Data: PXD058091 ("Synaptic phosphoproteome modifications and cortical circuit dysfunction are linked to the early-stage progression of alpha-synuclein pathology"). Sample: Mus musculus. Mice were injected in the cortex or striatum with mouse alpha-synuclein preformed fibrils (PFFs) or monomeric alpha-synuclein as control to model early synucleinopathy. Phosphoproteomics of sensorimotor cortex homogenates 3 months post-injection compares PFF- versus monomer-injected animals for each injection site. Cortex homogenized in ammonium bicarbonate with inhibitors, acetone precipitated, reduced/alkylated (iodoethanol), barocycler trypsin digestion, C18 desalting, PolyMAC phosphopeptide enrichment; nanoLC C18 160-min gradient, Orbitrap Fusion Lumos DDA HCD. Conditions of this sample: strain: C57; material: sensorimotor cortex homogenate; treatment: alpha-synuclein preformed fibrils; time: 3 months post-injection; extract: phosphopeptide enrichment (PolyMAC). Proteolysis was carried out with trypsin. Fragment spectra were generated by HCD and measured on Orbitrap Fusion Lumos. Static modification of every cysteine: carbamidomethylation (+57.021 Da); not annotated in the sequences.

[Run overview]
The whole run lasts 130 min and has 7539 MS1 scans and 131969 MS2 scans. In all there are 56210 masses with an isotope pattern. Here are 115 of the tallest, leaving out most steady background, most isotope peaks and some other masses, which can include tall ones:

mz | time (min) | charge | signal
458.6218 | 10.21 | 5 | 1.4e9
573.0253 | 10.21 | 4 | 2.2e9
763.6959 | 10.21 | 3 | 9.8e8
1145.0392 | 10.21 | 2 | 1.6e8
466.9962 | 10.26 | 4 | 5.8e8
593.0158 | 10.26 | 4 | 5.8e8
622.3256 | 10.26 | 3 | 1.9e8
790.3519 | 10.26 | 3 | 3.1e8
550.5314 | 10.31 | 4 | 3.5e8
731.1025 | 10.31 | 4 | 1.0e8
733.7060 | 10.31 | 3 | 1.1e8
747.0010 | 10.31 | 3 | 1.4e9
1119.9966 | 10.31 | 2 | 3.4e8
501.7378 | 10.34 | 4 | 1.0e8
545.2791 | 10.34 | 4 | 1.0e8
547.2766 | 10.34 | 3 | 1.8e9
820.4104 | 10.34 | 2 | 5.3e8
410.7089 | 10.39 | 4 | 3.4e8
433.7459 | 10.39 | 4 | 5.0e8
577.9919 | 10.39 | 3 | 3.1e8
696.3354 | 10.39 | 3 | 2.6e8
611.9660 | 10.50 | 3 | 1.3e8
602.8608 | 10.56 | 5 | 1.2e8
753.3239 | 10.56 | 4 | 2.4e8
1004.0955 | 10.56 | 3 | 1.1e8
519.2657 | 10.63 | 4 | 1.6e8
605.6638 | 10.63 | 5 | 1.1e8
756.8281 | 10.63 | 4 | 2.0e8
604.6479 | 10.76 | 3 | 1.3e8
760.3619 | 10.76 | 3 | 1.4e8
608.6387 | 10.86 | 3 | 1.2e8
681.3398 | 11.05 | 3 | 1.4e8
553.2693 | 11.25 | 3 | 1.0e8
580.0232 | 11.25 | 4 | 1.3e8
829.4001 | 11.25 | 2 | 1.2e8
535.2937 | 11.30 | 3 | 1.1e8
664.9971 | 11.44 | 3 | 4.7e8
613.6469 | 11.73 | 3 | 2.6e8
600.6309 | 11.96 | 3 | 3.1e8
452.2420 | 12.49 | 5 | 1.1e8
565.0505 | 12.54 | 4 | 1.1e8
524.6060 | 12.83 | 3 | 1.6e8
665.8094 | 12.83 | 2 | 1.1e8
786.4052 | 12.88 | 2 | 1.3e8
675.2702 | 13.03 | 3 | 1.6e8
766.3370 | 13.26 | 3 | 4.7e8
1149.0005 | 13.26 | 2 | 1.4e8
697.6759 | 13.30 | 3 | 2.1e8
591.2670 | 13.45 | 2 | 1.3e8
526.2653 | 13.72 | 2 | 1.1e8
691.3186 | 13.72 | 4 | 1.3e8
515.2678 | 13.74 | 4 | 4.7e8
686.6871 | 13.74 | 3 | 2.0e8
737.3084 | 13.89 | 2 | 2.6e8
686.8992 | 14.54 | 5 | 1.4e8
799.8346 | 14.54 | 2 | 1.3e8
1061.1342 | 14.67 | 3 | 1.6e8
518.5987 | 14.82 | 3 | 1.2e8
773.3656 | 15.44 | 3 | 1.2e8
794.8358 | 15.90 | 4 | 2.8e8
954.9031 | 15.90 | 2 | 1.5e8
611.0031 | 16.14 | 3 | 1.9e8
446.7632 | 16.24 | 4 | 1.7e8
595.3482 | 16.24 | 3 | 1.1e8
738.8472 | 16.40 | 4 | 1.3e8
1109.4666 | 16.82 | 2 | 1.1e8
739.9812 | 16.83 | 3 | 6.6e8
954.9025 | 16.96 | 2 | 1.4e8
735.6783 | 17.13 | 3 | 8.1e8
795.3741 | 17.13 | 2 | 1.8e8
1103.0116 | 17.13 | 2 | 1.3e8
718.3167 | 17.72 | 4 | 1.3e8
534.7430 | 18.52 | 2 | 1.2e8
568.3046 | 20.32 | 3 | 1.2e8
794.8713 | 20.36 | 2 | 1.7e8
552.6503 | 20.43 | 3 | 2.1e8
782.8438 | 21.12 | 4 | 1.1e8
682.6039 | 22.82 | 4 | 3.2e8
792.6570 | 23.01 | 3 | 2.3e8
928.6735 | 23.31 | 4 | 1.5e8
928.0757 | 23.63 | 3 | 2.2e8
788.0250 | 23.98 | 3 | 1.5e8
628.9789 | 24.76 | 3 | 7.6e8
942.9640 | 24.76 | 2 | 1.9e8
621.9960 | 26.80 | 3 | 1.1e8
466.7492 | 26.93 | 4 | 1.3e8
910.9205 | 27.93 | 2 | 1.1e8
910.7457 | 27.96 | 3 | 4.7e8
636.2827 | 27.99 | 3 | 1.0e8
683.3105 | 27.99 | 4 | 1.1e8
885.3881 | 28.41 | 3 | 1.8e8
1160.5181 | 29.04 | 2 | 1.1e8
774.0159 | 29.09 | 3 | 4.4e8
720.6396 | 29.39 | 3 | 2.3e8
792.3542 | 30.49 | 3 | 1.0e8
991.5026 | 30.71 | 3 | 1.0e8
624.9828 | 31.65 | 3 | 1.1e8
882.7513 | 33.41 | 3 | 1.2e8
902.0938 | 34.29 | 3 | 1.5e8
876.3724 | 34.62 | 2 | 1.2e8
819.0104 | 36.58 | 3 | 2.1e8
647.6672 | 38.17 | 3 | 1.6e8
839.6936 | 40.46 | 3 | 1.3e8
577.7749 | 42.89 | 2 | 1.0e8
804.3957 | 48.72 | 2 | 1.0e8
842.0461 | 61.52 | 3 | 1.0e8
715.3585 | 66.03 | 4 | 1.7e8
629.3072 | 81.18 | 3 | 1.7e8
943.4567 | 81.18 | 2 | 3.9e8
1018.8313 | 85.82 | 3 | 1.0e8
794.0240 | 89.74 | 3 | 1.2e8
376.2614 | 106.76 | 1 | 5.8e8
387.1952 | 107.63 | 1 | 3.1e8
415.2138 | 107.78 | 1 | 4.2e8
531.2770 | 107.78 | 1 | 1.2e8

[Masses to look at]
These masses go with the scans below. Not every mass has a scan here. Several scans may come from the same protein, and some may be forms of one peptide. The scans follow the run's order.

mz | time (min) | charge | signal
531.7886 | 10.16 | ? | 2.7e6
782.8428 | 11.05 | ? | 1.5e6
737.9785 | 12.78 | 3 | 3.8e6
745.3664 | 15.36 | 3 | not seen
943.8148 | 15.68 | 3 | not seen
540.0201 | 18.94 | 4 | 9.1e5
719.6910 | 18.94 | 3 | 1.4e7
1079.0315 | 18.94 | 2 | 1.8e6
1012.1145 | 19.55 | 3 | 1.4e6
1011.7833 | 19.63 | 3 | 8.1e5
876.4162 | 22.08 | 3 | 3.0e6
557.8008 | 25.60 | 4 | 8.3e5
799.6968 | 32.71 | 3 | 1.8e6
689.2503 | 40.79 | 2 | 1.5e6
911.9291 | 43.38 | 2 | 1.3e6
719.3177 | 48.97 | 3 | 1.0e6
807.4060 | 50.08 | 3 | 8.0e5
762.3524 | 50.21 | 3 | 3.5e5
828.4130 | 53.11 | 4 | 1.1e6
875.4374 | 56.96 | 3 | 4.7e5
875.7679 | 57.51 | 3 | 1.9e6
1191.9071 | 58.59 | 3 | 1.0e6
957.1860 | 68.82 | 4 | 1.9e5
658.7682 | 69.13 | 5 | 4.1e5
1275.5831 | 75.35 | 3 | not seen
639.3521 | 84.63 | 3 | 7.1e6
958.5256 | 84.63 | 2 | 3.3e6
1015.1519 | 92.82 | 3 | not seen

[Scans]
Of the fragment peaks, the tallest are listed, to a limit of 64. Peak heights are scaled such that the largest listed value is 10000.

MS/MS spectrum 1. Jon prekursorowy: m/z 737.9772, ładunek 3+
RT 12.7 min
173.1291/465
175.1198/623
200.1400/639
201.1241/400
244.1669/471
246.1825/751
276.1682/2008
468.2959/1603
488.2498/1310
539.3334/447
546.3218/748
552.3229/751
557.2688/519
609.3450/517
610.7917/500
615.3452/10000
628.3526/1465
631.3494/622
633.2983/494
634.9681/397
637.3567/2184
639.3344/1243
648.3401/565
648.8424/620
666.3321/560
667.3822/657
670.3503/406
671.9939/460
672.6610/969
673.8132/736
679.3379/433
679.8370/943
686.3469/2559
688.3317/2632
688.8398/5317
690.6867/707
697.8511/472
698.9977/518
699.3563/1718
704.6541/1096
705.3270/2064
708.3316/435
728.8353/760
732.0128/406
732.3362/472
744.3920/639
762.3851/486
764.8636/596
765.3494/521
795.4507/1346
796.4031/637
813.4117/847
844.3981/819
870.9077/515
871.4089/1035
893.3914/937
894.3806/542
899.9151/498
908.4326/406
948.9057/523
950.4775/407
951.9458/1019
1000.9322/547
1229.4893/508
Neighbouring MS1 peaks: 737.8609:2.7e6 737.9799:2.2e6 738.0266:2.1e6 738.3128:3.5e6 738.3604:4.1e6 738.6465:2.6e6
Ranked matches:
  LSQSVHHGASSEGS[Phospho]LS[Phospho]PDTR, 85%
Source protein: Actin-binding protein WASF3 (Wasf3, Q8VHI6)
Peaks accounted for: {"175.1198": "y1", "276.1682": "y2", "488.2498": "y4", "201.1241": "b2", "610.7917": "b12 2+", "557.2688": "y5-H3PO4", "670.3503": "y6-H3PO4", "894.3806": "y8-H3PO4", "893.3914": "y17-H3PO4 2+", "1000.9322": "y19-H3PO4 2+", "673.8132": "b14-H3PO4 2+", "173.1291": "a2"}

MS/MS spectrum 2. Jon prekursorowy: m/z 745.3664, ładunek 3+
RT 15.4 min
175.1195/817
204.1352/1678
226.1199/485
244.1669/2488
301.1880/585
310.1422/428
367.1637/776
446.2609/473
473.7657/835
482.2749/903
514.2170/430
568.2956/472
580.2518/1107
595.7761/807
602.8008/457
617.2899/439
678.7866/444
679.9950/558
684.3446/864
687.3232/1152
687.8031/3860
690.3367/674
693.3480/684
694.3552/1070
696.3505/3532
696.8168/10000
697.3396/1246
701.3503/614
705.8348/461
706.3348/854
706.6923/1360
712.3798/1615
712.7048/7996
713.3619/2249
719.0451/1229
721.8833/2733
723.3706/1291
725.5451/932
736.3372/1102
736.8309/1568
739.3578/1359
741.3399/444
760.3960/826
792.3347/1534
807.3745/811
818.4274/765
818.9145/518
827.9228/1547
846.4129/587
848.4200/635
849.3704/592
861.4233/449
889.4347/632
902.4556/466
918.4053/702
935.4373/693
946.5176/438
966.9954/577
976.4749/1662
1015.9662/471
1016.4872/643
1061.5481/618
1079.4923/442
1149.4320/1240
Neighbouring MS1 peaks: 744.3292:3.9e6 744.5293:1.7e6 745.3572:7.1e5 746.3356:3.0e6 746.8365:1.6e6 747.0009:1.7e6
Ranked matches:
  SESHRKSLGSGESESESRPGK isolated at M+3, 80%
Source protein: Regulator of G-protein signaling 14 (Rgs14, P97492), if the peptide is right
Peaks accounted for: {"204.1352": "y2", "301.1880": "y3", "760.3960": "y7", "889.4347": "y8", "976.4749": "y9", "736.3372": "b14 2+", "580.2518": "b5-NH3"}

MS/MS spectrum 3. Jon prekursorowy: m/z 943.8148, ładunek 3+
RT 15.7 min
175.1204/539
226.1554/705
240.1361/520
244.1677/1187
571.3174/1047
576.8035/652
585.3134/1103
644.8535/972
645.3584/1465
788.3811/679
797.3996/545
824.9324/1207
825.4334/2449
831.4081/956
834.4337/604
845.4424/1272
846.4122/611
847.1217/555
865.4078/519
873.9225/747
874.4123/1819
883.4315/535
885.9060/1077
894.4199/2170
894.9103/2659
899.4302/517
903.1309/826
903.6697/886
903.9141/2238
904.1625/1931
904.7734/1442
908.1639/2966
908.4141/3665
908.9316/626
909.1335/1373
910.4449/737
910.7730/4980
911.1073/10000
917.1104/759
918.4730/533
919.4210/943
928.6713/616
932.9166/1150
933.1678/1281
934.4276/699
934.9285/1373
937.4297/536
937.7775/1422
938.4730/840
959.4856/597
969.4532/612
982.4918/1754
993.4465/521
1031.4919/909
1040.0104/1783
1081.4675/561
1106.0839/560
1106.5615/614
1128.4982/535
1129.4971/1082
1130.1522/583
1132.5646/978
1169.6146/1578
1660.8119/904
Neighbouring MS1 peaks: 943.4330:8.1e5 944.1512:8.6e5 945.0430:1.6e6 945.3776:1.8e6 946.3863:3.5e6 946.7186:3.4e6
Ranked matches: unknown

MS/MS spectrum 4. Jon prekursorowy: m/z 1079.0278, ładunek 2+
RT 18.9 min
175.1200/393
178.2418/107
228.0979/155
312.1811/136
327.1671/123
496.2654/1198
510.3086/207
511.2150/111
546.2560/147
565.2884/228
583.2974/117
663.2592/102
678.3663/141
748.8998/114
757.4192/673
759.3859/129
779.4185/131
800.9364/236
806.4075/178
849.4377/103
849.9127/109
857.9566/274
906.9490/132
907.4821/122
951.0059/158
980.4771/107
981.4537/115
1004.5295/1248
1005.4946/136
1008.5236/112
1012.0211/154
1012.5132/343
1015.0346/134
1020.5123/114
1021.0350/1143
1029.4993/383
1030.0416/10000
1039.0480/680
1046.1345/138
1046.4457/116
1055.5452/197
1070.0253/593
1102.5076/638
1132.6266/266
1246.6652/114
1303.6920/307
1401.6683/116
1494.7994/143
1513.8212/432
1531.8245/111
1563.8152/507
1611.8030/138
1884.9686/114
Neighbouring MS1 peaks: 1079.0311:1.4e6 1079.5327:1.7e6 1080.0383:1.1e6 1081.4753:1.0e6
Ranked matches:
  ASSVNSPLGNKPQTLS[Phospho]PSHR, 90%
Source protein: Zinc finger C2HC domain-containing protein 1A (Zc2hc1a, Q8BJH1)
Peaks accounted for: {"175.1200": "y1", "312.1811": "y2", "496.2654": "y4", "663.2592": "y5", "1102.5076": "y9", "1401.6683": "y12", "1611.8030": "y14", "806.4075": "y14 2+", "849.9127": "y15 2+", "906.9490": "y16 2+", "546.2560": "b6", "1055.5452": "b11", "1494.7994": "b15", "565.2884": "y5-H3PO4", "678.3663": "y6-H3PO4", "779.4185": "y7-H3PO4", "907.4821": "y8-H3PO4", "1004.5295": "y9-H3PO4", "1132.6266": "y10-H3PO4", "1246.6652": "y11-H3PO4", "1303.6920": "y12-H3PO4", "1513.8212": "y14-H3PO4", "757.4192": "y14-H3PO4 2+", "800.9364": "y15-H3PO4 2+", "857.9566": "y16-H3PO4 2+", "951.0059": "y18-H3PO4 2+", "228.0979": "b3-H2O", "327.1671": "b4-H2O", "1563.8152": "b16-H3PO4", "1884.9686": "b19-H3PO4", "1030.0416": "precursor-H3PO4 2+", "1070.0253": "precursor-H2O 2+", "510.3086": "PLGNK internal"}

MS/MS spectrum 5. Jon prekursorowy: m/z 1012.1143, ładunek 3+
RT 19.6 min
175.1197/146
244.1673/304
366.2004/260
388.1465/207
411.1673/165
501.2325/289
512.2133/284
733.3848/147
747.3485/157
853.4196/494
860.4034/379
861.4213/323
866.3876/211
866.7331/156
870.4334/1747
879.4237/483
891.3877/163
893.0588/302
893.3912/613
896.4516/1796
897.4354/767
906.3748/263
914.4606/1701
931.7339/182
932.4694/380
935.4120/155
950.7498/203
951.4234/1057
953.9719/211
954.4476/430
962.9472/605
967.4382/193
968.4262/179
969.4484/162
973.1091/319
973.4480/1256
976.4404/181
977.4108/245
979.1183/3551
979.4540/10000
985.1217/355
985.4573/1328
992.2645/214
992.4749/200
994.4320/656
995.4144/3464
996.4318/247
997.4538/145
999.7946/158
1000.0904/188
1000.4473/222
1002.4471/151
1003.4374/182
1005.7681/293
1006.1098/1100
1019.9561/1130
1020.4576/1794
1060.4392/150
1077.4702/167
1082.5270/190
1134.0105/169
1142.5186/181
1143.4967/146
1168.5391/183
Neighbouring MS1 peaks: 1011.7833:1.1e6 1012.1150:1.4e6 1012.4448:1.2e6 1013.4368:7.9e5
Ranked matches:
  LQDSRS[Phospho]LDGLSGACGGGGSSSSGETGAGGGRR isolated at M+1, 50%
  LQDS[Phospho]RSLDGLSGACGGGGSSSSGETGAGGGRR isolated at M+1, 40%
Too few site-determining ions to place the modification firmly.
Source protein: BLOC-1-related complex subunit 6 (Borcs6, Q9D6W8)
Peaks accounted for, assuming the first: {"175.1197": "y1", "366.2004": "y8 2+", "747.3485": "y18 2+", "891.3877": "y21 2+", "1019.9561": "y24 2+", "1077.4702": "y25 2+", "1134.0105": "y26 2+", "893.0588": "y29 3+", "977.4108": "b8-H2O", "979.1183": "precursor-H3PO4 3+", "1005.7681": "precursor-H2O 3+", "1006.1098": "precursor-NH3 3+", "893.3912": "y29 3+ iso1", "979.4540": "precursor-H3PO4 3+ iso1", "1020.4576": "y24 2+ iso1"}

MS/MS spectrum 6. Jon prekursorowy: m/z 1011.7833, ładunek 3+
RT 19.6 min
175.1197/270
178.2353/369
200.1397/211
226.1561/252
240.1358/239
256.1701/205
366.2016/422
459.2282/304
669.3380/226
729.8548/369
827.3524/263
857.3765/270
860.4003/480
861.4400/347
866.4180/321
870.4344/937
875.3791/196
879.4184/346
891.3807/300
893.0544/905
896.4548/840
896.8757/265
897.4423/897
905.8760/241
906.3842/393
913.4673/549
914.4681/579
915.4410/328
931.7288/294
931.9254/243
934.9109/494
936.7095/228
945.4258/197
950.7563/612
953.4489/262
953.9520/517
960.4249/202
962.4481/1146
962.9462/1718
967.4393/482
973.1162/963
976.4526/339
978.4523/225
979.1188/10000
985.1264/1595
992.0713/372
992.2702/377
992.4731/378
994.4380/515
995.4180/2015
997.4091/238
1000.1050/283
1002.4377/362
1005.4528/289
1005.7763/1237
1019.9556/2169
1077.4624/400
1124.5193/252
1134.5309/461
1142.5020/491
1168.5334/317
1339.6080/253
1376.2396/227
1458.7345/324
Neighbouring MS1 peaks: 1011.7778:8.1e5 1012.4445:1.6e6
Ranked matches:
  LQDSRS[Phospho]LDGLSGACGGGGSSSSGETGAGGGRR, 55%
  LQDS[Phospho]RSLDGLSGACGGGGSSSSGETGAGGGRR, 35%
Too few site-determining ions to place the modification firmly.
Source protein: BLOC-1-related complex subunit 6 (Borcs6, Q9D6W8)
Peaks accounted for, assuming the first: {"175.1197": "y1", "366.2016": "y8 2+", "459.2282": "y10 2+", "827.3524": "y19 2+", "891.3807": "y21 2+", "934.9109": "y22 2+", "1019.9556": "y24 2+", "1077.4624": "y25 2+", "893.0544": "y29 3+", "995.4180": "b8", "1168.5334": "y27-H3PO4 2+", "669.3380": "b6-H3PO4", "897.4423": "b8-H3PO4", "979.1188": "precursor-H3PO4 3+", "1005.7763": "precursor-H2O 3+"}

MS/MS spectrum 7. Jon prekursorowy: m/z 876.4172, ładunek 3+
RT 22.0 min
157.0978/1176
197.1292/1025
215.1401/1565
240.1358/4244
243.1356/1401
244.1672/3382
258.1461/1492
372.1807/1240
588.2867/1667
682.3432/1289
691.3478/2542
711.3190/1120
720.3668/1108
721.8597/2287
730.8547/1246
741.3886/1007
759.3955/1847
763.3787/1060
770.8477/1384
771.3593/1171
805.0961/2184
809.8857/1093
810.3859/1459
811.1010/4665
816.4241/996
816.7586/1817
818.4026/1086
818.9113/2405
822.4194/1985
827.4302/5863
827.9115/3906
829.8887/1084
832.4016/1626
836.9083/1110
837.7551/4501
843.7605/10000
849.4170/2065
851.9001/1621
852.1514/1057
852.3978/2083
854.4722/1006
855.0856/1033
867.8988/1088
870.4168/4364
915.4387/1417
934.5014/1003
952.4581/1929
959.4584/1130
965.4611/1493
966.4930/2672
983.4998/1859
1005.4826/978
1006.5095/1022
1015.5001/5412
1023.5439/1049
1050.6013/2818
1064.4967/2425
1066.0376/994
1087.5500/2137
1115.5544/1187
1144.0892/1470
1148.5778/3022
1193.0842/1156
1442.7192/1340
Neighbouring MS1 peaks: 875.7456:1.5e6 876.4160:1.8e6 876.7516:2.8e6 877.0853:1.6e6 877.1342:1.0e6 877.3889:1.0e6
Ranked matches:
  ELEKPM[Oxidation]QSKPQS[Phospho]PVIQATAGS[Phospho]PK, 80%
  ELEKPM[Oxidation]QSKPQS[Phospho]PVIQAT[Phospho]AGSPK, 20%
Too few site-determining ions to place the modification firmly.
Source protein: Brefeldin A-inhibited guanine nucleotide-exchange protein 2 (Arfgef2, A2A5R2)
Peaks accounted for, assuming the first: {"244.1672": "y2", "711.3190": "y7", "952.4581": "y9", "1148.5778": "y11", "770.8477": "y14 2+", "1064.4967": "y19 2+", "243.1356": "b2", "372.1807": "b3", "959.4584": "b8", "1087.5500": "b9", "157.0978": "y3-H3PO4 2+", "741.3886": "y8-H3PO4", "854.4722": "y9-H3PO4", "1050.6013": "y11-H3PO4", "1442.7192": "y14-H3PO4", "721.8597": "y14-H3PO4 2+", "1015.5001": "y19-H3PO4 2+", "691.3478": "b12-H3PO4 2+", "829.8887": "b14-NH3 2+", "215.1401": "a2", "843.7605": "precursor-H3PO4 3+", "855.0856": "precursor-CH4SO 3+", "870.4168": "precursor-H2O 3+", "197.1292": "PV internal", "240.1358": "EK-H2O internal", "258.1461": "EK internal", "588.2867": "PM[Oxidation]QSK internal"}

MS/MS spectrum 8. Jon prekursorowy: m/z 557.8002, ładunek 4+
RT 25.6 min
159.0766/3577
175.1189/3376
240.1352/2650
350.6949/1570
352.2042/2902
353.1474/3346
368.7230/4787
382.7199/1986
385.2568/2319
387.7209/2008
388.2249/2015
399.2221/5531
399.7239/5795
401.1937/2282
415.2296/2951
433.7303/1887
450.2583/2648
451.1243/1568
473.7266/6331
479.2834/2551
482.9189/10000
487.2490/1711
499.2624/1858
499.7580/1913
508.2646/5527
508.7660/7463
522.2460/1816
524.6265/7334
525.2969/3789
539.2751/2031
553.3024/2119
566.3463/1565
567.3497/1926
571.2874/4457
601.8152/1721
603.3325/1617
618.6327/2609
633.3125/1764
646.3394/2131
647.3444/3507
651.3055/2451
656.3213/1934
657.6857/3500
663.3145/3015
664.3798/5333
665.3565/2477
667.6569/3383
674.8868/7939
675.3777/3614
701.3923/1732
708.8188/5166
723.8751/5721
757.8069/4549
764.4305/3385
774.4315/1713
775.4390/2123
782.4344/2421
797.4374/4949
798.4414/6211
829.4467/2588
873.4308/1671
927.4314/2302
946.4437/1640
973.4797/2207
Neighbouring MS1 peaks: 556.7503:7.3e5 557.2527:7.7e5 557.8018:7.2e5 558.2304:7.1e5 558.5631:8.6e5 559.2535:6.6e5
Ranked matches:
  EKPKAEVPEEQKAVLS[Phospho]PIR, 90%
Source protein: [F-actin]-monooxygenase MICAL3 (Mical3, Q8CJ19)
Peaks accounted for: {"175.1189": "y1", "385.2568": "y3", "723.8751": "y12 2+", "482.9189": "y12 3+", "873.4308": "y15 2+", "657.6857": "y17 3+", "782.4344": "b7", "633.3125": "b11 2+", "601.8152": "y10-H2O 2+", "674.8868": "y12-H3PO4 2+", "240.1352": "b2-H2O", "665.3565": "b6-H2O", "764.4305": "b7-H2O", "382.7199": "b7-H2O 2+", "553.3024": "precursor-H2O 4+"}

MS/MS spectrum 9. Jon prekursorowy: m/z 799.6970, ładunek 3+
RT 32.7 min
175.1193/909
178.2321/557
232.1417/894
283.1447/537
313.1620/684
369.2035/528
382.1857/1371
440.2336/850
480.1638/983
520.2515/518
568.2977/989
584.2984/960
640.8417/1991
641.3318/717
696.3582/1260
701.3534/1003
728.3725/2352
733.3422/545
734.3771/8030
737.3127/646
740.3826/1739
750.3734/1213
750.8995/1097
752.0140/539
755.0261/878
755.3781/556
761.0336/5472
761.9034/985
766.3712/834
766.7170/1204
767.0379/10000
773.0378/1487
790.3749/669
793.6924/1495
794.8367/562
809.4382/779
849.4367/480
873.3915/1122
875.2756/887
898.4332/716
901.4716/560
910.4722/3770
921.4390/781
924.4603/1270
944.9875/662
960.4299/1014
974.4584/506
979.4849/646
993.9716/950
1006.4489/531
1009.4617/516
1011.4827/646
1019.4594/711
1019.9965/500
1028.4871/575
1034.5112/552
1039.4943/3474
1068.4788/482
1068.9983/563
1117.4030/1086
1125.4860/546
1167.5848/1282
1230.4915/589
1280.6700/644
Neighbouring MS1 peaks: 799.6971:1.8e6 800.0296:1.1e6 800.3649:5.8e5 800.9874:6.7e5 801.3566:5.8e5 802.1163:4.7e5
Ranked matches:
  RSS[Phospho]S[Phospho]PAELELKDDLQQAHGR, 55%
  RS[Phospho]SS[Phospho]PAELELKDDLQQAHGR, 45%
Too few site-determining ions to place the modification firmly.
Source protein: Ral GTPase-activating protein subunit alpha-2 (Ralgapa2, A3KGS3)
Peaks accounted for, assuming the first: {"175.1193": "y1", "232.1417": "y2", "369.2035": "y3", "440.2336": "y4", "568.2977": "y5", "696.3582": "y6", "809.4382": "y7", "924.4603": "y8", "1039.4943": "y9", "520.2515": "y9 2+", "1167.5848": "y10", "584.2984": "y10 2+", "1280.6700": "y11", "640.8417": "y11 2+", "761.9034": "y13 2+", "910.4722": "y16 2+", "993.9716": "y17 2+", "875.2756": "b7", "1117.4030": "b9", "1230.4915": "b10", "737.3127": "b12 2+", "901.4716": "y16-H2O 2+", "944.9875": "y17-H3PO4 2+", "1028.4871": "y18-H3PO4 2+", "1068.4788": "y18-H2O 2+", "313.1620": "b3-H3PO4", "480.1638": "b4-H3PO4", "767.0379": "precursor-H3PO4 3+", "793.6924": "precursor-H2O 3+"}

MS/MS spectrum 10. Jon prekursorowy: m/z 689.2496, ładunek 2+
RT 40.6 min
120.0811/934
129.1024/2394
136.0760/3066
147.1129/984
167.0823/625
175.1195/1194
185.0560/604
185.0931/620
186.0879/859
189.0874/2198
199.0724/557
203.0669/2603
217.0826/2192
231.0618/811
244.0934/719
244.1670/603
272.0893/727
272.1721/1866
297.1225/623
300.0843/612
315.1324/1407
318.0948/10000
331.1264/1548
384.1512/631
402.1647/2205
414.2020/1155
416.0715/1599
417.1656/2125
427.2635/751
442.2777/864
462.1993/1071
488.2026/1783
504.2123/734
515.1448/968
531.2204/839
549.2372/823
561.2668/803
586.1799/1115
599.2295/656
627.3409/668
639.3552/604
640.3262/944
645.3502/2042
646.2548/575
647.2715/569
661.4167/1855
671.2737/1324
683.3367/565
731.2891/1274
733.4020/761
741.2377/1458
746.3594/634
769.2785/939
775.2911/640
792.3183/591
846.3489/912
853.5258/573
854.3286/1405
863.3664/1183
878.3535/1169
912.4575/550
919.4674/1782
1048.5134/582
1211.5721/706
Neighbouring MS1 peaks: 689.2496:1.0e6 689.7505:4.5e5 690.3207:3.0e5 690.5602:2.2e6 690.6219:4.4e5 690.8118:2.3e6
Ranked matches:
  SENAFDQAVDS[Phospho]D, 99%
Source protein: Ectonucleoside triphosphate diphosphohydrolase 3 (Entpd3, Q8BFW6)
Peaks accounted for: {"416.0715": "y3", "515.1448": "y4", "586.1799": "y5", "217.0826": "b2", "331.1264": "b3", "402.1647": "b4", "549.2372": "b5", "792.3183": "b7", "863.3664": "b8", "203.0669": "y2-H3PO4", "318.0948": "y3-H3PO4", "417.1656": "y4-H3PO4", "488.2026": "y5-H3PO4", "731.2891": "y7-H3PO4", "878.3535": "y8-H3PO4", "199.0724": "b2-H2O", "384.1512": "b4-H2O", "531.2204": "b5-H2O", "646.2548": "b6-H2O", "775.2911": "b7-NH3", "846.3489": "b8-NH3", "189.0874": "a2", "186.0879": "NA internal", "244.0934": "EN internal", "297.1225": "ENA-H2O internal", "315.1324": "ENA internal", "414.2020": "DQAV internal", "462.1993": "ENAF internal", "120.0811": "imm(F)"}

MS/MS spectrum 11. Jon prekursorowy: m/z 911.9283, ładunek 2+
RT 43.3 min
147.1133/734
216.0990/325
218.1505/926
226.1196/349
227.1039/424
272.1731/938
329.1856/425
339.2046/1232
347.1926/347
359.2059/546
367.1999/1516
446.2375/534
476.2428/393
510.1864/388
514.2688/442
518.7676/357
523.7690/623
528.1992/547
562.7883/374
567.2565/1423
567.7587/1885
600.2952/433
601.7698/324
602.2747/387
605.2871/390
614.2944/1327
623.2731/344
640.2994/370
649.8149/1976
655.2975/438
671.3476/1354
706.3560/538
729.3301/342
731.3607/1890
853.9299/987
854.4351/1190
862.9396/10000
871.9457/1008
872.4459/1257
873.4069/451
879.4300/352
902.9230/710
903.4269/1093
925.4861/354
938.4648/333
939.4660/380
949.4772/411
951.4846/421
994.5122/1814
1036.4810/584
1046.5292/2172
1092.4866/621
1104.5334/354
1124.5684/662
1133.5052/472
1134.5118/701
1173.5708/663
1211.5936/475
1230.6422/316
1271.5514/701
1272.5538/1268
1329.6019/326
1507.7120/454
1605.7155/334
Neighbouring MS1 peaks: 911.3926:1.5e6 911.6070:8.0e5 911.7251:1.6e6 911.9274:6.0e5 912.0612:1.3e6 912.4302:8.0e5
Ranked matches:
  [Gln->pyro-Glu]-QVGVFSPARS[Phospho]PGTEEAK, 99%
Source protein: [F-actin]-monooxygenase MICAL3 (Mical3, Q8CJ19)
Peaks accounted for: {"147.1133": "y1", "218.1505": "y2", "347.1926": "y3", "476.2428": "y4", "731.3607": "y7", "655.2975": "y12 2+", "367.1999": "b4", "514.2688": "b5", "925.4861": "b9", "1092.4866": "b10", "1605.7155": "b15", "329.1856": "y3-H2O", "1124.5684": "y11-H3PO4", "562.7883": "y11-H3PO4 2+", "1211.5936": "y12-H3PO4", "994.5122": "b10-H3PO4", "1329.6019": "b13-H2O", "1507.7120": "b15-H3PO4", "339.2046": "a4", "862.9396": "precursor-H3PO4 2+", "902.9230": "precursor-H2O 2+", "903.4269": "precursor-H2O 2+ iso1"}

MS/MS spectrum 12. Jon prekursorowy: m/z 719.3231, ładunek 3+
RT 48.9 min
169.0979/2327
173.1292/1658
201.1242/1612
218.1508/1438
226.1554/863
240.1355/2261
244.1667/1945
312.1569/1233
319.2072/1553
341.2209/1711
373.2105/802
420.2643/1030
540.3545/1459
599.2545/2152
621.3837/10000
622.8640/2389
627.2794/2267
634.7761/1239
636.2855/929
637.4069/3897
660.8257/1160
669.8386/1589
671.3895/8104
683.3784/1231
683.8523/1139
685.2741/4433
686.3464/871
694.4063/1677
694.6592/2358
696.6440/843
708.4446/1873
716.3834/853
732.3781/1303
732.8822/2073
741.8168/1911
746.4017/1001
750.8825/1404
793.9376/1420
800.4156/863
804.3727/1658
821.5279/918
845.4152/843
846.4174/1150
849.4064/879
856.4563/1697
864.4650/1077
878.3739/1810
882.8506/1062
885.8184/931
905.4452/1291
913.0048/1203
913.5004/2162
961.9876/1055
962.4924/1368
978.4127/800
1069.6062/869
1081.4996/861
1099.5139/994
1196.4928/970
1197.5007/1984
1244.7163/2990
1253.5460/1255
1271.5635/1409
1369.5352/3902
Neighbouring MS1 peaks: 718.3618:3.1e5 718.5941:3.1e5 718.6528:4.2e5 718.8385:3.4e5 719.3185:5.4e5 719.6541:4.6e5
Ranked matches:
  ISEASWLPEEHYSSS[Phospho]PEK, 40%
  ISEASWLPEEHYS[Phospho]SSPEK, 35%
  ISEASWLPEEHYSS[Phospho]SPEK, 15%
Too few site-determining ions to place the modification firmly.
Source protein: DmX-like protein 1 (Dmxl1, Q6PNC0)
Peaks accounted for, assuming the first: {"373.2105": "y3", "1369.5352": "y11", "685.2741": "y11 2+", "741.8168": "y12 2+", "878.3739": "y14 2+", "978.4127": "y16 2+", "201.1242": "b2", "1271.5635": "y11-H3PO4", "636.2855": "y11-H3PO4 2+", "312.1569": "b3-H2O", "173.1292": "a2"}

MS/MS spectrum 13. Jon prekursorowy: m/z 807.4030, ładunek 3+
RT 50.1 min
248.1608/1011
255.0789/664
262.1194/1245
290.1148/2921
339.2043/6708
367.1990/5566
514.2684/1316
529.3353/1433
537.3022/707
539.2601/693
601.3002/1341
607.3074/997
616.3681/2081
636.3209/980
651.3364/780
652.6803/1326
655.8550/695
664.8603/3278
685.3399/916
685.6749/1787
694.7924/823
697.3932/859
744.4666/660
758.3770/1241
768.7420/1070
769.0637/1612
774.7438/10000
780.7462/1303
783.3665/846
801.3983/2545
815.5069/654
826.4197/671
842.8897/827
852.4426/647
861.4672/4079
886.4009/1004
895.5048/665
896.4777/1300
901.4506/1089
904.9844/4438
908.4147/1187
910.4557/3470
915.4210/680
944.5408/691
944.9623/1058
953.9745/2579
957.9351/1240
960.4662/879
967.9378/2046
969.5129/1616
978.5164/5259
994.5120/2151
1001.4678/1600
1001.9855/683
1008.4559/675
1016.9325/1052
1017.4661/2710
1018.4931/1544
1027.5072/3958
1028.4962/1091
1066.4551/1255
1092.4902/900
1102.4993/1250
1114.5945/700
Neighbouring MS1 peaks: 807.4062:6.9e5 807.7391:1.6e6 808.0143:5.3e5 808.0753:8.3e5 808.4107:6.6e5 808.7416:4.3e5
Compared with scan 11, the neutral mass is about 597.35 Da heavier. Shared peaks include that scan's b4, b5 and b10. Shifted by that mass, divided by the ion's charge: scan 11's y1 to 744.4666 (y7 here), y2 to 815.5069 (y8 here), y3 to 944.5408 (y9 here), y12 2+ to 953.9745 (y18 2+ here).
Ranked matches:
  [Gln->pyro-Glu]-QVGVFSPARS[Phospho]PGTEEAKSPLATK, 98%
Source protein: [F-actin]-monooxygenase MICAL3 (Mical3, Q8CJ19)
Peaks accounted for: {"248.1608": "y2", "529.3353": "y5", "616.3681": "y6", "744.4666": "y7", "815.5069": "y8", "944.5408": "y9", "537.3022": "y10 2+", "664.8603": "y13 2+", "826.4197": "y15 2+", "910.4557": "y17 2+", "953.9745": "y18 2+", "1027.5072": "y19 2+", "367.1990": "b4", "514.2684": "b5", "601.3002": "b6", "1092.4902": "b10", "655.8550": "y13-H2O 2+", "861.4672": "y17-H3PO4 2+", "901.4506": "y17-H2O 2+", "904.9844": "y18-H3PO4 2+", "944.9623": "y18-H2O 2+", "978.5164": "y19-H3PO4 2+", "1018.4931": "y19-H2O 2+", "994.5120": "b10-H3PO4", "339.2043": "a4", "774.7438": "precursor-H3PO4 3+", "801.3983": "precursor-H2O 3+"}

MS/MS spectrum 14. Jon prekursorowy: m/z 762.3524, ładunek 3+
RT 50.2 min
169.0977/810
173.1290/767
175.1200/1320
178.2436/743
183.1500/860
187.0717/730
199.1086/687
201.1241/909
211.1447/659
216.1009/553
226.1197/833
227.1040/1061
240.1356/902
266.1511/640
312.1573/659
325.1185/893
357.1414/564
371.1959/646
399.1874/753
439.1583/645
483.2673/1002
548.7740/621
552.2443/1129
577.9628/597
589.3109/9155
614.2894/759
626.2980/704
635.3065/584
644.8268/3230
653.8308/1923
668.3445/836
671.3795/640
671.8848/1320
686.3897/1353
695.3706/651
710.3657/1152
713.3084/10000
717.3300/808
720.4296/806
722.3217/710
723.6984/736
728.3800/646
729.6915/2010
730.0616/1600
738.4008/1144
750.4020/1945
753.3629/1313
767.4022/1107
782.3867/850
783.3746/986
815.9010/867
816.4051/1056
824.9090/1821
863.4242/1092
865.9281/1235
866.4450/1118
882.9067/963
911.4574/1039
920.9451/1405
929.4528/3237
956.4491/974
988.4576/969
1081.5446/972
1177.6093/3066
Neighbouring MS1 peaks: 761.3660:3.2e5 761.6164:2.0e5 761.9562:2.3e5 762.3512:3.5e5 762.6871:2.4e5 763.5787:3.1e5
Ranked matches:
  [Gln->pyro-Glu]-QSLSS[Phospho]ADNLEPDVQGHQVAAR, 70%
  [Gln->pyro-Glu]-QSLS[Phospho]SADNLEPDVQGHQVAAR, 25%
Too few site-determining ions to place the modification firmly.
Source protein: Brefeldin A-inhibited guanine nucleotide-exchange protein 2 (Arfgef2, A2A5R2)
Peaks accounted for, assuming the first: {"175.1200": "y1", "738.4008": "y7", "866.4450": "y8", "483.2673": "y9 2+", "1177.6093": "y11", "589.3109": "y11 2+", "653.8308": "y12 2+", "710.3657": "y13 2+", "767.4022": "y14 2+", "824.9090": "y15 2+", "312.1573": "b3", "399.1874": "b4", "644.8268": "y12-H2O 2+", "815.9010": "y15-H2O 2+", "816.4051": "y15-NH3 2+", "371.1959": "a4", "729.6915": "precursor-H3PO4 3+", "439.1583": "LSS[Phospho]A internal"}

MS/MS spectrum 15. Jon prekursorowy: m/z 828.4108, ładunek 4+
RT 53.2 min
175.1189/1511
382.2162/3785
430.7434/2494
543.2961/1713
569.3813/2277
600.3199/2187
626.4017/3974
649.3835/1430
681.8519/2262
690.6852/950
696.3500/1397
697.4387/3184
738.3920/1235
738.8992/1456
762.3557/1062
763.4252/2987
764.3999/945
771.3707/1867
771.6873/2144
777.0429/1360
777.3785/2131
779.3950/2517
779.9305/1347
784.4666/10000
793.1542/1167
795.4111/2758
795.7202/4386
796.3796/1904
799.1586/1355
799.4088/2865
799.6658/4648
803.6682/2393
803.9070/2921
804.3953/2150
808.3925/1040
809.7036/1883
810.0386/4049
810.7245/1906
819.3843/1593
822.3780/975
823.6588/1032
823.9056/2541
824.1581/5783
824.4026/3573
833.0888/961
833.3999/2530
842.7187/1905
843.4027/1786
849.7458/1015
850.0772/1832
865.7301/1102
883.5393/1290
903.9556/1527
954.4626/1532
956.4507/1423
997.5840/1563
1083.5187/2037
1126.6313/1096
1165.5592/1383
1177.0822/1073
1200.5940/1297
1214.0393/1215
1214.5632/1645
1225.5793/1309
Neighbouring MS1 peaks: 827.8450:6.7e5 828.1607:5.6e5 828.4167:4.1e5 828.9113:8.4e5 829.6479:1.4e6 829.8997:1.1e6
Ranked matches:
  RLEIHGGPPQNYISSHTS[Phospho]EENVSAGPAILR isolated at M+1, 40%
  RLEIHGGPPQNYISS[Phospho]HTSEENVSAGPAILR isolated at M+1, 25%
  RLEIHGGPPQNYISSHT[Phospho]SEENVSAGPAILR isolated at M+1, 20%
  RLEIHGGPPQNYIS[Phospho]SHTSEENVSAGPAILR isolated at M+1, 15%
Too few site-determining ions to place the modification firmly.
Source protein: DmX-like protein 1 (Dmxl1, Q6PNC0)
Peaks accounted for, assuming the first: {"175.1189": "y1", "569.3813": "y5", "626.4017": "y6", "697.4387": "y7", "784.4666": "y8", "883.5393": "y9", "997.5840": "y10", "1126.6313": "y11", "762.3557": "y14 2+", "1225.5793": "y22 2+", "849.7458": "y23 3+", "649.3835": "b5", "763.4252": "b7", "382.2162": "b7 2+", "430.7434": "b8 2+", "543.2961": "b10 2+", "600.3199": "b11 2+", "681.8519": "b12 2+", "738.3920": "b13 2+", "771.6873": "b20 3+", "1214.0393": "b21 2+", "809.7036": "b21 3+", "842.7187": "b22 3+", "822.3780": "y15-NH3 2+", "803.6682": "precursor-H3PO4 4+", "823.6588": "precursor-H2O 4+", "823.9056": "precursor-NH3 4+", "738.8992": "b13 2+ iso1", "810.0386": "b21 3+ iso1", "824.1581": "precursor-NH3 4+ iso1", "824.4026": "precursor-NH3 4+ iso2", "850.0772": "y23 3+ iso1"}

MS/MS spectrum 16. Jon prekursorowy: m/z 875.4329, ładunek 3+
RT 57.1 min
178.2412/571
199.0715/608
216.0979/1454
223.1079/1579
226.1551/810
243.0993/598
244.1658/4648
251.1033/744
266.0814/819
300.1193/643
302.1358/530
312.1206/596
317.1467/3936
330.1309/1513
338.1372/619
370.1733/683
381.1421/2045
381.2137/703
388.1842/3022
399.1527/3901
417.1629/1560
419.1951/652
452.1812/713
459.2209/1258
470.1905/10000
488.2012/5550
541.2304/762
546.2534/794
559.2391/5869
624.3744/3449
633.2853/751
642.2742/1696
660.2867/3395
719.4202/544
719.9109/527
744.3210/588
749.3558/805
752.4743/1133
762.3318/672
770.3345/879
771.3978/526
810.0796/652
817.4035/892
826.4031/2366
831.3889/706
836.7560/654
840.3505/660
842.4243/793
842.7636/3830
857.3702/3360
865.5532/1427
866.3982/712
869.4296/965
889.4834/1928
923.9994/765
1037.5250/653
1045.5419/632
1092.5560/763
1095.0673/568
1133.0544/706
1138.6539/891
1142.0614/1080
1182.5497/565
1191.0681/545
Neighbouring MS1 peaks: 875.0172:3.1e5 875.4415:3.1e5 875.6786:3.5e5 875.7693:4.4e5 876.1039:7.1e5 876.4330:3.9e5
Ranked matches:
  SYSVDKS[Phospho]PQDEGLCLLKPPSVPK, 98%
Source protein: [F-actin]-monooxygenase MICAL3 (Mical3, Q8CJ19)
Peaks accounted for: {"244.1658": "y2", "624.3744": "y6", "752.4743": "y7", "865.5532": "y8", "1138.6539": "y10", "719.4202": "y13 2+", "889.4834": "y16 2+", "251.1033": "b2", "338.1372": "b3", "1191.0681": "b21 2+", "226.1551": "y2-H2O", "923.9994": "y17-H3PO4 2+", "1045.5419": "y19-H3PO4 2+", "419.1951": "b4-H2O", "749.3558": "b7-H3PO4", "831.3889": "b15-H3PO4 2+", "1092.5560": "b20-H3PO4 2+", "1142.0614": "b21-H3PO4 2+", "1182.5497": "b21-NH3 2+", "223.1079": "a2", "842.7636": "precursor-H3PO4 3+", "869.4296": "precursor-H2O 3+", "302.1358": "SVD internal", "381.2137": "PPSV internal", "470.1905": "PQDE internal"}

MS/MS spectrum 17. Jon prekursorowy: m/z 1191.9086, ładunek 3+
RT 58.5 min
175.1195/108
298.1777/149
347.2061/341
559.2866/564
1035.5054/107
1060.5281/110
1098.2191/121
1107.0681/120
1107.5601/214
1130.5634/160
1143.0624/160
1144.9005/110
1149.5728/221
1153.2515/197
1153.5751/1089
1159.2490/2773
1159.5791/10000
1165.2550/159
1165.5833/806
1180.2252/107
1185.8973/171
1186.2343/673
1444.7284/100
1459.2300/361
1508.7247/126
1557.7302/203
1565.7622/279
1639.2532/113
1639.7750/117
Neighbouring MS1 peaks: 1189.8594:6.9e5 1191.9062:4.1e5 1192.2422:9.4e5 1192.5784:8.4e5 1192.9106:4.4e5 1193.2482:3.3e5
Ranked matches:
  SPLYQECLLAEAEGRPLREPGSSHLGS[Phospho]PDTAR, 50%
  SPLYQECLLAEAEGRPLREPGSS[Phospho]HLGSPDTAR, 5%
  SPLYQECLLAEAEGRPLREPGS[Phospho]SHLGSPDTAR, 5%
Too few site-determining ions to place the modification firmly.
Source protein: Regulator of G-protein signaling 14 (Rgs14, P97492), if the peptide is right
Peaks accounted for, assuming the first: {"175.1195": "y1", "347.2061": "y3", "559.2866": "y5", "1035.5054": "y19 2+", "298.1777": "b3", "1107.0681": "b19 2+", "1459.2300": "b27-H3PO4 2+", "1159.2490": "precursor-H3PO4 3+", "1185.8973": "precursor-H2O 3+", "1186.2343": "precursor-NH3 3+", "1107.5601": "b19 2+ iso1", "1159.5791": "precursor-H3PO4 3+ iso1"}

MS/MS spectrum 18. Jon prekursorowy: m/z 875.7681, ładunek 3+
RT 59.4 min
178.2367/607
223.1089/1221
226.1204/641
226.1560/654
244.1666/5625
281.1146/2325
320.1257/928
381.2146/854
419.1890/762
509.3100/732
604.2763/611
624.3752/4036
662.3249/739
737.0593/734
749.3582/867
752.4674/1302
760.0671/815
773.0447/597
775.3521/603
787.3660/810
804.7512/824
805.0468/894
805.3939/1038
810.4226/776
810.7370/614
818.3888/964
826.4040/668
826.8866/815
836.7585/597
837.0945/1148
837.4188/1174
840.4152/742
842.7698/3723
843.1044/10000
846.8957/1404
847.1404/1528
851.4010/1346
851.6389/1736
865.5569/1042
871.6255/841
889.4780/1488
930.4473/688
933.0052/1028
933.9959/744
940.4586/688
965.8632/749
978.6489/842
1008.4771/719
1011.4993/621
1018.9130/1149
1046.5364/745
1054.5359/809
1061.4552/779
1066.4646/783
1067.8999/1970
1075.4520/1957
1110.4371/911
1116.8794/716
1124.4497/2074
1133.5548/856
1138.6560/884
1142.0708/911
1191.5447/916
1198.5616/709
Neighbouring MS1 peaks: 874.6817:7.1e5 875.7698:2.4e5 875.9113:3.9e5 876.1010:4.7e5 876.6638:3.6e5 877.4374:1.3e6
Ranked matches:
  S[Phospho]YSVDKSPQDEGLCLLKPPSVPK isolated at M+1, 60%
  SYS[Phospho]VDKSPQDEGLCLLKPPSVPK isolated at M+1, 20%
  SYSVDKS[Phospho]PQDEGLCLLKPPSVPK isolated at M+1, 5%
Too few site-determining ions to place the modification firmly.
Source protein: [F-actin]-monooxygenase MICAL3 (Mical3, Q8CJ19)
Peaks accounted for, assuming the first: {"244.1666": "y2", "624.3752": "y6", "752.4674": "y7", "865.5569": "y8", "978.6489": "y9", "1138.6560": "y10", "889.4780": "y16 2+", "933.0052": "y17 2+", "1054.5359": "y19 2+", "226.1560": "y2-H2O", "509.3100": "y5-H2O", "320.1257": "b3-H3PO4", "419.1890": "b4-H3PO4", "662.3249": "b6-H3PO4", "749.3582": "b7-H3PO4", "1142.0708": "b21-H3PO4 2+", "842.7698": "precursor-H3PO4 3+", "381.2146": "PPSV internal", "843.1044": "precursor-H3PO4 3+ iso1"}

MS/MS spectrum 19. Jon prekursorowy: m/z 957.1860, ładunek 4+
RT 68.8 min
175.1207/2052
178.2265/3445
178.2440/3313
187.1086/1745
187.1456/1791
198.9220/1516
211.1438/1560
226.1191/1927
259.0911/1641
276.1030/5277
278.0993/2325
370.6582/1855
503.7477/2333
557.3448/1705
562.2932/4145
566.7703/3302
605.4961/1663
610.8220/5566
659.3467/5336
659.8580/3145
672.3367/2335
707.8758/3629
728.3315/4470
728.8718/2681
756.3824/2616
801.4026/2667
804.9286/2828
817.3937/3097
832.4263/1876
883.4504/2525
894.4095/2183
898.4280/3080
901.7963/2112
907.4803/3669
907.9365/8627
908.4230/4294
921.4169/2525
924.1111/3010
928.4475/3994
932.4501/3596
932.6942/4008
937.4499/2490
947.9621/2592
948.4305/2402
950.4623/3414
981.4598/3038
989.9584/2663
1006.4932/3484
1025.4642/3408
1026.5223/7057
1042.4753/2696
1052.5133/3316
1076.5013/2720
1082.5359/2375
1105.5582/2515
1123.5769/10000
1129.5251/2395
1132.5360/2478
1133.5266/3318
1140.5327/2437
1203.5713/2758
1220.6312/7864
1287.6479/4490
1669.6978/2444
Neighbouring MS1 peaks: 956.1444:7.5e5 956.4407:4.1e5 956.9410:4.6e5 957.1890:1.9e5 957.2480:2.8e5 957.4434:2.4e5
Ranked matches:
  TLGSQS[Phospho]FNTSDSTM[Oxidation]LTPPSS[Phospho]PPPPPPPNEEPATLR isolated at M+2, 10%
  TLGS[Phospho]QSFNTSDSTM[Oxidation]LTPPSS[Phospho]PPPPPPPNEEPATLR isolated at M+2, 10%
  TLGSQS[Phospho]FNTSDSTM[Oxidation]LT[Phospho]PPSSPPPPPPPNEEPATLR isolated at M+2, 5%
  TLGS[Phospho]QSFNTSDSTM[Oxidation]LT[Phospho]PPSSPPPPPPPNEEPATLR isolated at M+2, 5%
Too few site-determining ions to place the modification firmly.
Source protein: [F-actin]-monooxygenase MICAL3 (Mical3, Q8CJ19), if the peptide is right
Peaks accounted for, assuming the first: {"175.1207": "y1", "557.3448": "y5", "1026.5223": "y9", "1123.5769": "y10", "562.2932": "y10 2+", "1220.6312": "y11", "610.8220": "y11 2+", "659.3467": "y12 2+", "707.8758": "y13 2+", "804.9286": "y15 2+", "1105.5582": "y10-H2O", "817.3937": "b8-H3PO4", "187.1456": "a2"}

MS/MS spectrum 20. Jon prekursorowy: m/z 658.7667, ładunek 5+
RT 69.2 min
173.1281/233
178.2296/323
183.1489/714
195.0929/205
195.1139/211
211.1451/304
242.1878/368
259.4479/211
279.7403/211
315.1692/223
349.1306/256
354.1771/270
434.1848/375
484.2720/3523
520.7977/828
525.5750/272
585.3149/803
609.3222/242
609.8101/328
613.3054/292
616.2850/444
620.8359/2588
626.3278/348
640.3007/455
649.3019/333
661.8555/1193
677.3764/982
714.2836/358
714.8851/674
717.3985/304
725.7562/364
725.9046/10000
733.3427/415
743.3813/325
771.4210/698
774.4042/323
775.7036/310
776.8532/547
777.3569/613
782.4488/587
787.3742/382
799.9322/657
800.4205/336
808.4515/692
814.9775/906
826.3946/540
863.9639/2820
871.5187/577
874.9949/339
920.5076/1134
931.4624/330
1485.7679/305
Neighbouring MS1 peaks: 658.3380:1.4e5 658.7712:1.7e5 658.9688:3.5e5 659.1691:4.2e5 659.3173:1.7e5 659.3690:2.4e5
Ranked matches:
  LKPGKS[Phospho]LPLGVEELGQLPLAEGPCGRPLRK, 90%
Source protein: Regulator of G-protein signaling 14 (Rgs14, P97492)
Peaks accounted for: {"520.7977": "y9 2+", "585.3149": "y10 2+", "620.8359": "y11 2+", "677.3764": "y12 2+", "725.9046": "y13 2+", "484.2720": "y13 3+", "782.4488": "y14 2+", "874.9949": "y16 2+", "242.1878": "b2", "714.8851": "b13 2+", "771.4210": "b14 2+", "799.9322": "b15 2+", "863.9639": "b16 2+", "920.5076": "b17 2+", "717.3985": "y13-NH3 2+", "814.9775": "b16-H3PO4 2+", "871.5187": "b17-H3PO4 2+", "1485.7679": "b28-NH3 2+", "183.1489": "LP-CO internal", "211.1451": "LP internal"}

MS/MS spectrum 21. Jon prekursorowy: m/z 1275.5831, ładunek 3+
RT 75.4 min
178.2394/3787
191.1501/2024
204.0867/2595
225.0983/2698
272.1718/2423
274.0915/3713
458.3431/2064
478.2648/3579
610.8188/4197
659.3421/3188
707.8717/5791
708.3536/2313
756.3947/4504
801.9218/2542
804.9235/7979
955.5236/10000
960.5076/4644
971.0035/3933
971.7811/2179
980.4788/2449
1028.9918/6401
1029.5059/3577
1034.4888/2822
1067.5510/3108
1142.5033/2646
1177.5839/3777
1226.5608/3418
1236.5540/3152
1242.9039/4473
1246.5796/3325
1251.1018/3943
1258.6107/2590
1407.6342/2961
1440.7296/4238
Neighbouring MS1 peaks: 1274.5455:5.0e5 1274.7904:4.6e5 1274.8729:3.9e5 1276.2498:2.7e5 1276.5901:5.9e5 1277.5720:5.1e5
Ranked matches: not identified

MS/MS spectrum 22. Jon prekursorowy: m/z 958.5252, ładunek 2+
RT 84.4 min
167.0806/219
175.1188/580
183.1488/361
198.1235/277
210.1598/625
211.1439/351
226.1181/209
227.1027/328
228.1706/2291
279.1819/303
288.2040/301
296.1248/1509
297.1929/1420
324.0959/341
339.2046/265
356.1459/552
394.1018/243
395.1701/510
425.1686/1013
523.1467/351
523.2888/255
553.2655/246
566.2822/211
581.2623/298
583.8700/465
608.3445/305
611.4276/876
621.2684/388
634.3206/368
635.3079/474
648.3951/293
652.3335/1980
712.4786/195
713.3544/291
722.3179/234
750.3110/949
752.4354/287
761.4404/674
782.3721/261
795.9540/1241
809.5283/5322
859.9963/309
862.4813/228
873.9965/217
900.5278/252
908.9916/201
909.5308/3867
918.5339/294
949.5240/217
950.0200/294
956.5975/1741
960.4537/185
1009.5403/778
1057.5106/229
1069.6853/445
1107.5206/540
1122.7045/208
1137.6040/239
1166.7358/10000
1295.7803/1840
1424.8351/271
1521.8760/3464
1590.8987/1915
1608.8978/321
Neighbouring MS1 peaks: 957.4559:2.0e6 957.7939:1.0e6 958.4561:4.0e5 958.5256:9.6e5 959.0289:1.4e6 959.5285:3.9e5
Ranked matches:
  VKS[Phospho]PEEPLFPTPLLLR, 99%
Source protein: [F-actin]-monooxygenase MICAL3 (Mical3, Q8CJ19)
Peaks accounted for: {"175.1188": "y1", "288.2040": "y2", "611.4276": "y5", "712.4786": "y6", "809.5283": "y7", "956.5975": "y8", "1069.6853": "y9", "1166.7358": "y10", "583.8700": "y10 2+", "1295.7803": "y11", "648.3951": "y11 2+", "1424.8351": "y12", "1521.8760": "y13", "761.4404": "y13 2+", "908.9916": "y15 2+", "228.1706": "b2", "395.1701": "b3", "621.2684": "b5", "750.3110": "b6", "960.4537": "b8", "1107.5206": "b9", "752.4354": "y13-H2O 2+", "1590.8987": "y14-H3PO4", "795.9540": "y14-H3PO4 2+", "859.9963": "y15-H3PO4 2+", "210.1598": "b2-H2O", "211.1439": "b2-NH3", "297.1929": "b3-H3PO4", "523.2888": "b5-H3PO4", "652.3335": "b6-H3PO4", "862.4813": "b8-H3PO4", "1009.5403": "b9-H3PO4", "722.3179": "a6", "909.5308": "precursor-H3PO4 2+", "949.5240": "precursor-H2O 2+", "950.0200": "precursor-NH3 2+", "227.1027": "PE internal", "356.1459": "PEE internal", "394.1018": "S[Phospho]PE internal", "523.1467": "S[Phospho]PEE internal", "566.2822": "PEEPL internal", "713.3544": "PEEPLF internal"}

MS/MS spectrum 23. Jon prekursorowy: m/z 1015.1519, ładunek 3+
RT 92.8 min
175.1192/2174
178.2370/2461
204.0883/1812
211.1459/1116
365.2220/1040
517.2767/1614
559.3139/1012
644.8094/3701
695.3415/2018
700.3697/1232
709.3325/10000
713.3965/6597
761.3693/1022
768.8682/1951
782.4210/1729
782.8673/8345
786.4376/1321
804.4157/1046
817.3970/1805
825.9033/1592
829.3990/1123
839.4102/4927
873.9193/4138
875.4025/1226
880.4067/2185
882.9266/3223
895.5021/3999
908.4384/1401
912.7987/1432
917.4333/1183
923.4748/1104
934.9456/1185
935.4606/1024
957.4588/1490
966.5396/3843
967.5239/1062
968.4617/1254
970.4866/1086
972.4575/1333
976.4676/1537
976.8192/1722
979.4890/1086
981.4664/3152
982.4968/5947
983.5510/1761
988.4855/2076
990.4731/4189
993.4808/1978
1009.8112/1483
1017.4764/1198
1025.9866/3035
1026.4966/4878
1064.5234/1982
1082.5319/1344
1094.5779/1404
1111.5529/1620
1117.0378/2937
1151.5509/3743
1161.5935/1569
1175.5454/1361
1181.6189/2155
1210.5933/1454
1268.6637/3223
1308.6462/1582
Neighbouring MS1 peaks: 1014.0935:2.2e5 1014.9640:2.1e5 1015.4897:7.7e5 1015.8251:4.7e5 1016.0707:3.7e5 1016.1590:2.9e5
Ranked matches:
  [Gln->pyro-Glu]-QLAQEAHNIYHEFLSSQALS[Phospho]PVNIDR, 99%
Source protein: Regulator of G-protein signaling 14 (Rgs14, P97492)
Peaks accounted for: {"175.1192": "y1", "517.2767": "y4", "713.3965": "y6", "880.4067": "y7", "993.4808": "y8", "1064.5234": "y9", "1210.5933": "y20 2+", "761.3693": "b7", "875.4025": "b8", "988.4855": "b9", "1151.5509": "b10", "644.8094": "b11 2+", "709.3325": "b12 2+", "782.8673": "b13 2+", "839.4102": "b14 2+", "882.9266": "b15 2+", "990.4731": "b17 2+", "1025.9866": "b18 2+", "1082.5319": "b19 2+", "782.4210": "y7-H3PO4", "895.5021": "y8-H3PO4", "976.4676": "y8-NH3", "966.5396": "y9-H3PO4", "1175.5454": "y10-NH3", "1181.6189": "y11-H3PO4", "1268.6637": "y12-H3PO4", "979.4890": "y17-H3PO4 2+", "1161.5935": "y20-H3PO4 2+", "970.4866": "b9-H2O", "873.9193": "b15-H2O 2+", "917.4333": "b16-H2O 2+", "981.4664": "b17-H2O 2+", "1017.4764": "b18-NH3 2+", "1117.0378": "b20-H3PO4 2+", "982.4968": "precursor-H3PO4 3+", "1026.4966": "b18 2+ iso1"}

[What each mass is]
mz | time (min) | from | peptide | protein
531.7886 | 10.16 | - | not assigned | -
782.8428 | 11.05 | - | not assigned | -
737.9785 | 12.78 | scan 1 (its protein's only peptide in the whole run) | LSQSVHHGASSEGS[Phospho]LS[Phospho]PDTR | Wasf3 (rests on one peptide)
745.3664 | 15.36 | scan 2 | SESHRKSLGSGESESESRPGK isolated at M+3 (uncertain) | Rgs14, if the peptide is right
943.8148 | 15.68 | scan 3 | not assigned | -
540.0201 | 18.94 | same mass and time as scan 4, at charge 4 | ASSVNSPLGNKPQTLS[Phospho]PSHR | Zc2hc1a
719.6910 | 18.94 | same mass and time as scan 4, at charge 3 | ASSVNSPLGNKPQTLS[Phospho]PSHR | Zc2hc1a
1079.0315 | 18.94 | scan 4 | ASSVNSPLGNKPQTLS[Phospho]PSHR | Zc2hc1a
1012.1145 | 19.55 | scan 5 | LQDSRS[Phospho]LDGLSGACGGGGSSSSGETGAGGGRR isolated at M+1 (site uncertain) | Borcs6
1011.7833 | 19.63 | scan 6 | LQDSRS[Phospho]LDGLSGACGGGGSSSSGETGAGGGRR (site uncertain) | Borcs6
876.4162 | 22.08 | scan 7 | ELEKPM[Oxidation]QSKPQS[Phospho]PVIQATAGS[Phospho]PK (site uncertain) | Arfgef2
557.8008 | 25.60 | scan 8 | EKPKAEVPEEQKAVLS[Phospho]PIR | Mical3
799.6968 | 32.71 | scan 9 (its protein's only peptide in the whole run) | RSS[Phospho]S[Phospho]PAELELKDDLQQAHGR (site uncertain) | Ralgapa2 (rests on one peptide)
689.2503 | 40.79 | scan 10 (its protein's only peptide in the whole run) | SENAFDQAVDS[Phospho]D | Entpd3 (rests on one peptide)
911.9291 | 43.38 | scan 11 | [Gln->pyro-Glu]-QVGVFSPARS[Phospho]PGTEEAK | Mical3
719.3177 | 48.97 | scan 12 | ISEASWLPEEHYSSS[Phospho]PEK (site uncertain) | Dmxl1
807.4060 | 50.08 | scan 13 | [Gln->pyro-Glu]-QVGVFSPARS[Phospho]PGTEEAKSPLATK | Mical3
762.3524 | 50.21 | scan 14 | [Gln->pyro-Glu]-QSLSS[Phospho]ADNLEPDVQGHQVAAR (site uncertain) | Arfgef2
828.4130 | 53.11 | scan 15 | RLEIHGGPPQNYISSHTS[Phospho]EENVSAGPAILR isolated at M+1 (site uncertain) | Dmxl1
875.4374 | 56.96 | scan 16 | SYSVDKS[Phospho]PQDEGLCLLKPPSVPK | Mical3
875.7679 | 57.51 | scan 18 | S[Phospho]YSVDKSPQDEGLCLLKPPSVPK isolated at M+1 (site uncertain) | Mical3
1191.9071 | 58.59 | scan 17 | SPLYQECLLAEAEGRPLREPGSSHLGS[Phospho]PDTAR (only a guess) | Rgs14, if the peptide is right
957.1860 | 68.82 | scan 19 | TLGSQS[Phospho]FNTSDSTM[Oxidation]LTPPSS[Phospho]PPPPPPPNEEPATLR isolated at M+2 (only a guess) | Mical3, if the peptide is right
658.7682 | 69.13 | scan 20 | LKPGKS[Phospho]LPLGVEELGQLPLAEGPCGRPLRK | Rgs14
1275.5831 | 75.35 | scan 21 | not assigned | -
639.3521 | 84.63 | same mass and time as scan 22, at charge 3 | VKS[Phospho]PEEPLFPTPLLLR | Mical3
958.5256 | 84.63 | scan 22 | VKS[Phospho]PEEPLFPTPLLLR | Mical3
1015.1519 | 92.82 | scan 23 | [Gln->pyro-Glu]-QLAQEAHNIYHEFLSSQALS[Phospho]PVNIDR | Rgs14

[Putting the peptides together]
- Scans 7 and 14: 2 peptides of Brefeldin A-inhibited guanine nucleotide-exchange protein 2 (Arfgef2, A2A5R2). These scans cover residues 207-229 and 352-372 of its 1792 residues.
- Scans 8, 11, 13, 16, 18 and 22: 5 peptides of [F-actin]-monooxygenase MICAL3 (Mical3, Q8CJ19). These scans cover residues 1162-1219 and 1363-1385 of its 1993 residues. Scan 19 may belong here too.
- Scans 12 and 15: 2 peptides of DmX-like protein 1 (Dmxl1, Q6PNC0). These scans cover residues 902-919 and 2526-2555 of its 3013 residues.
- Scans 20 and 23: 2 peptides of Regulator of G-protein signaling 14 (Rgs14, P97492). These scans cover residues 113-138 and 213-242 of its 547 residues. Scans 2 and 17 may belong here too.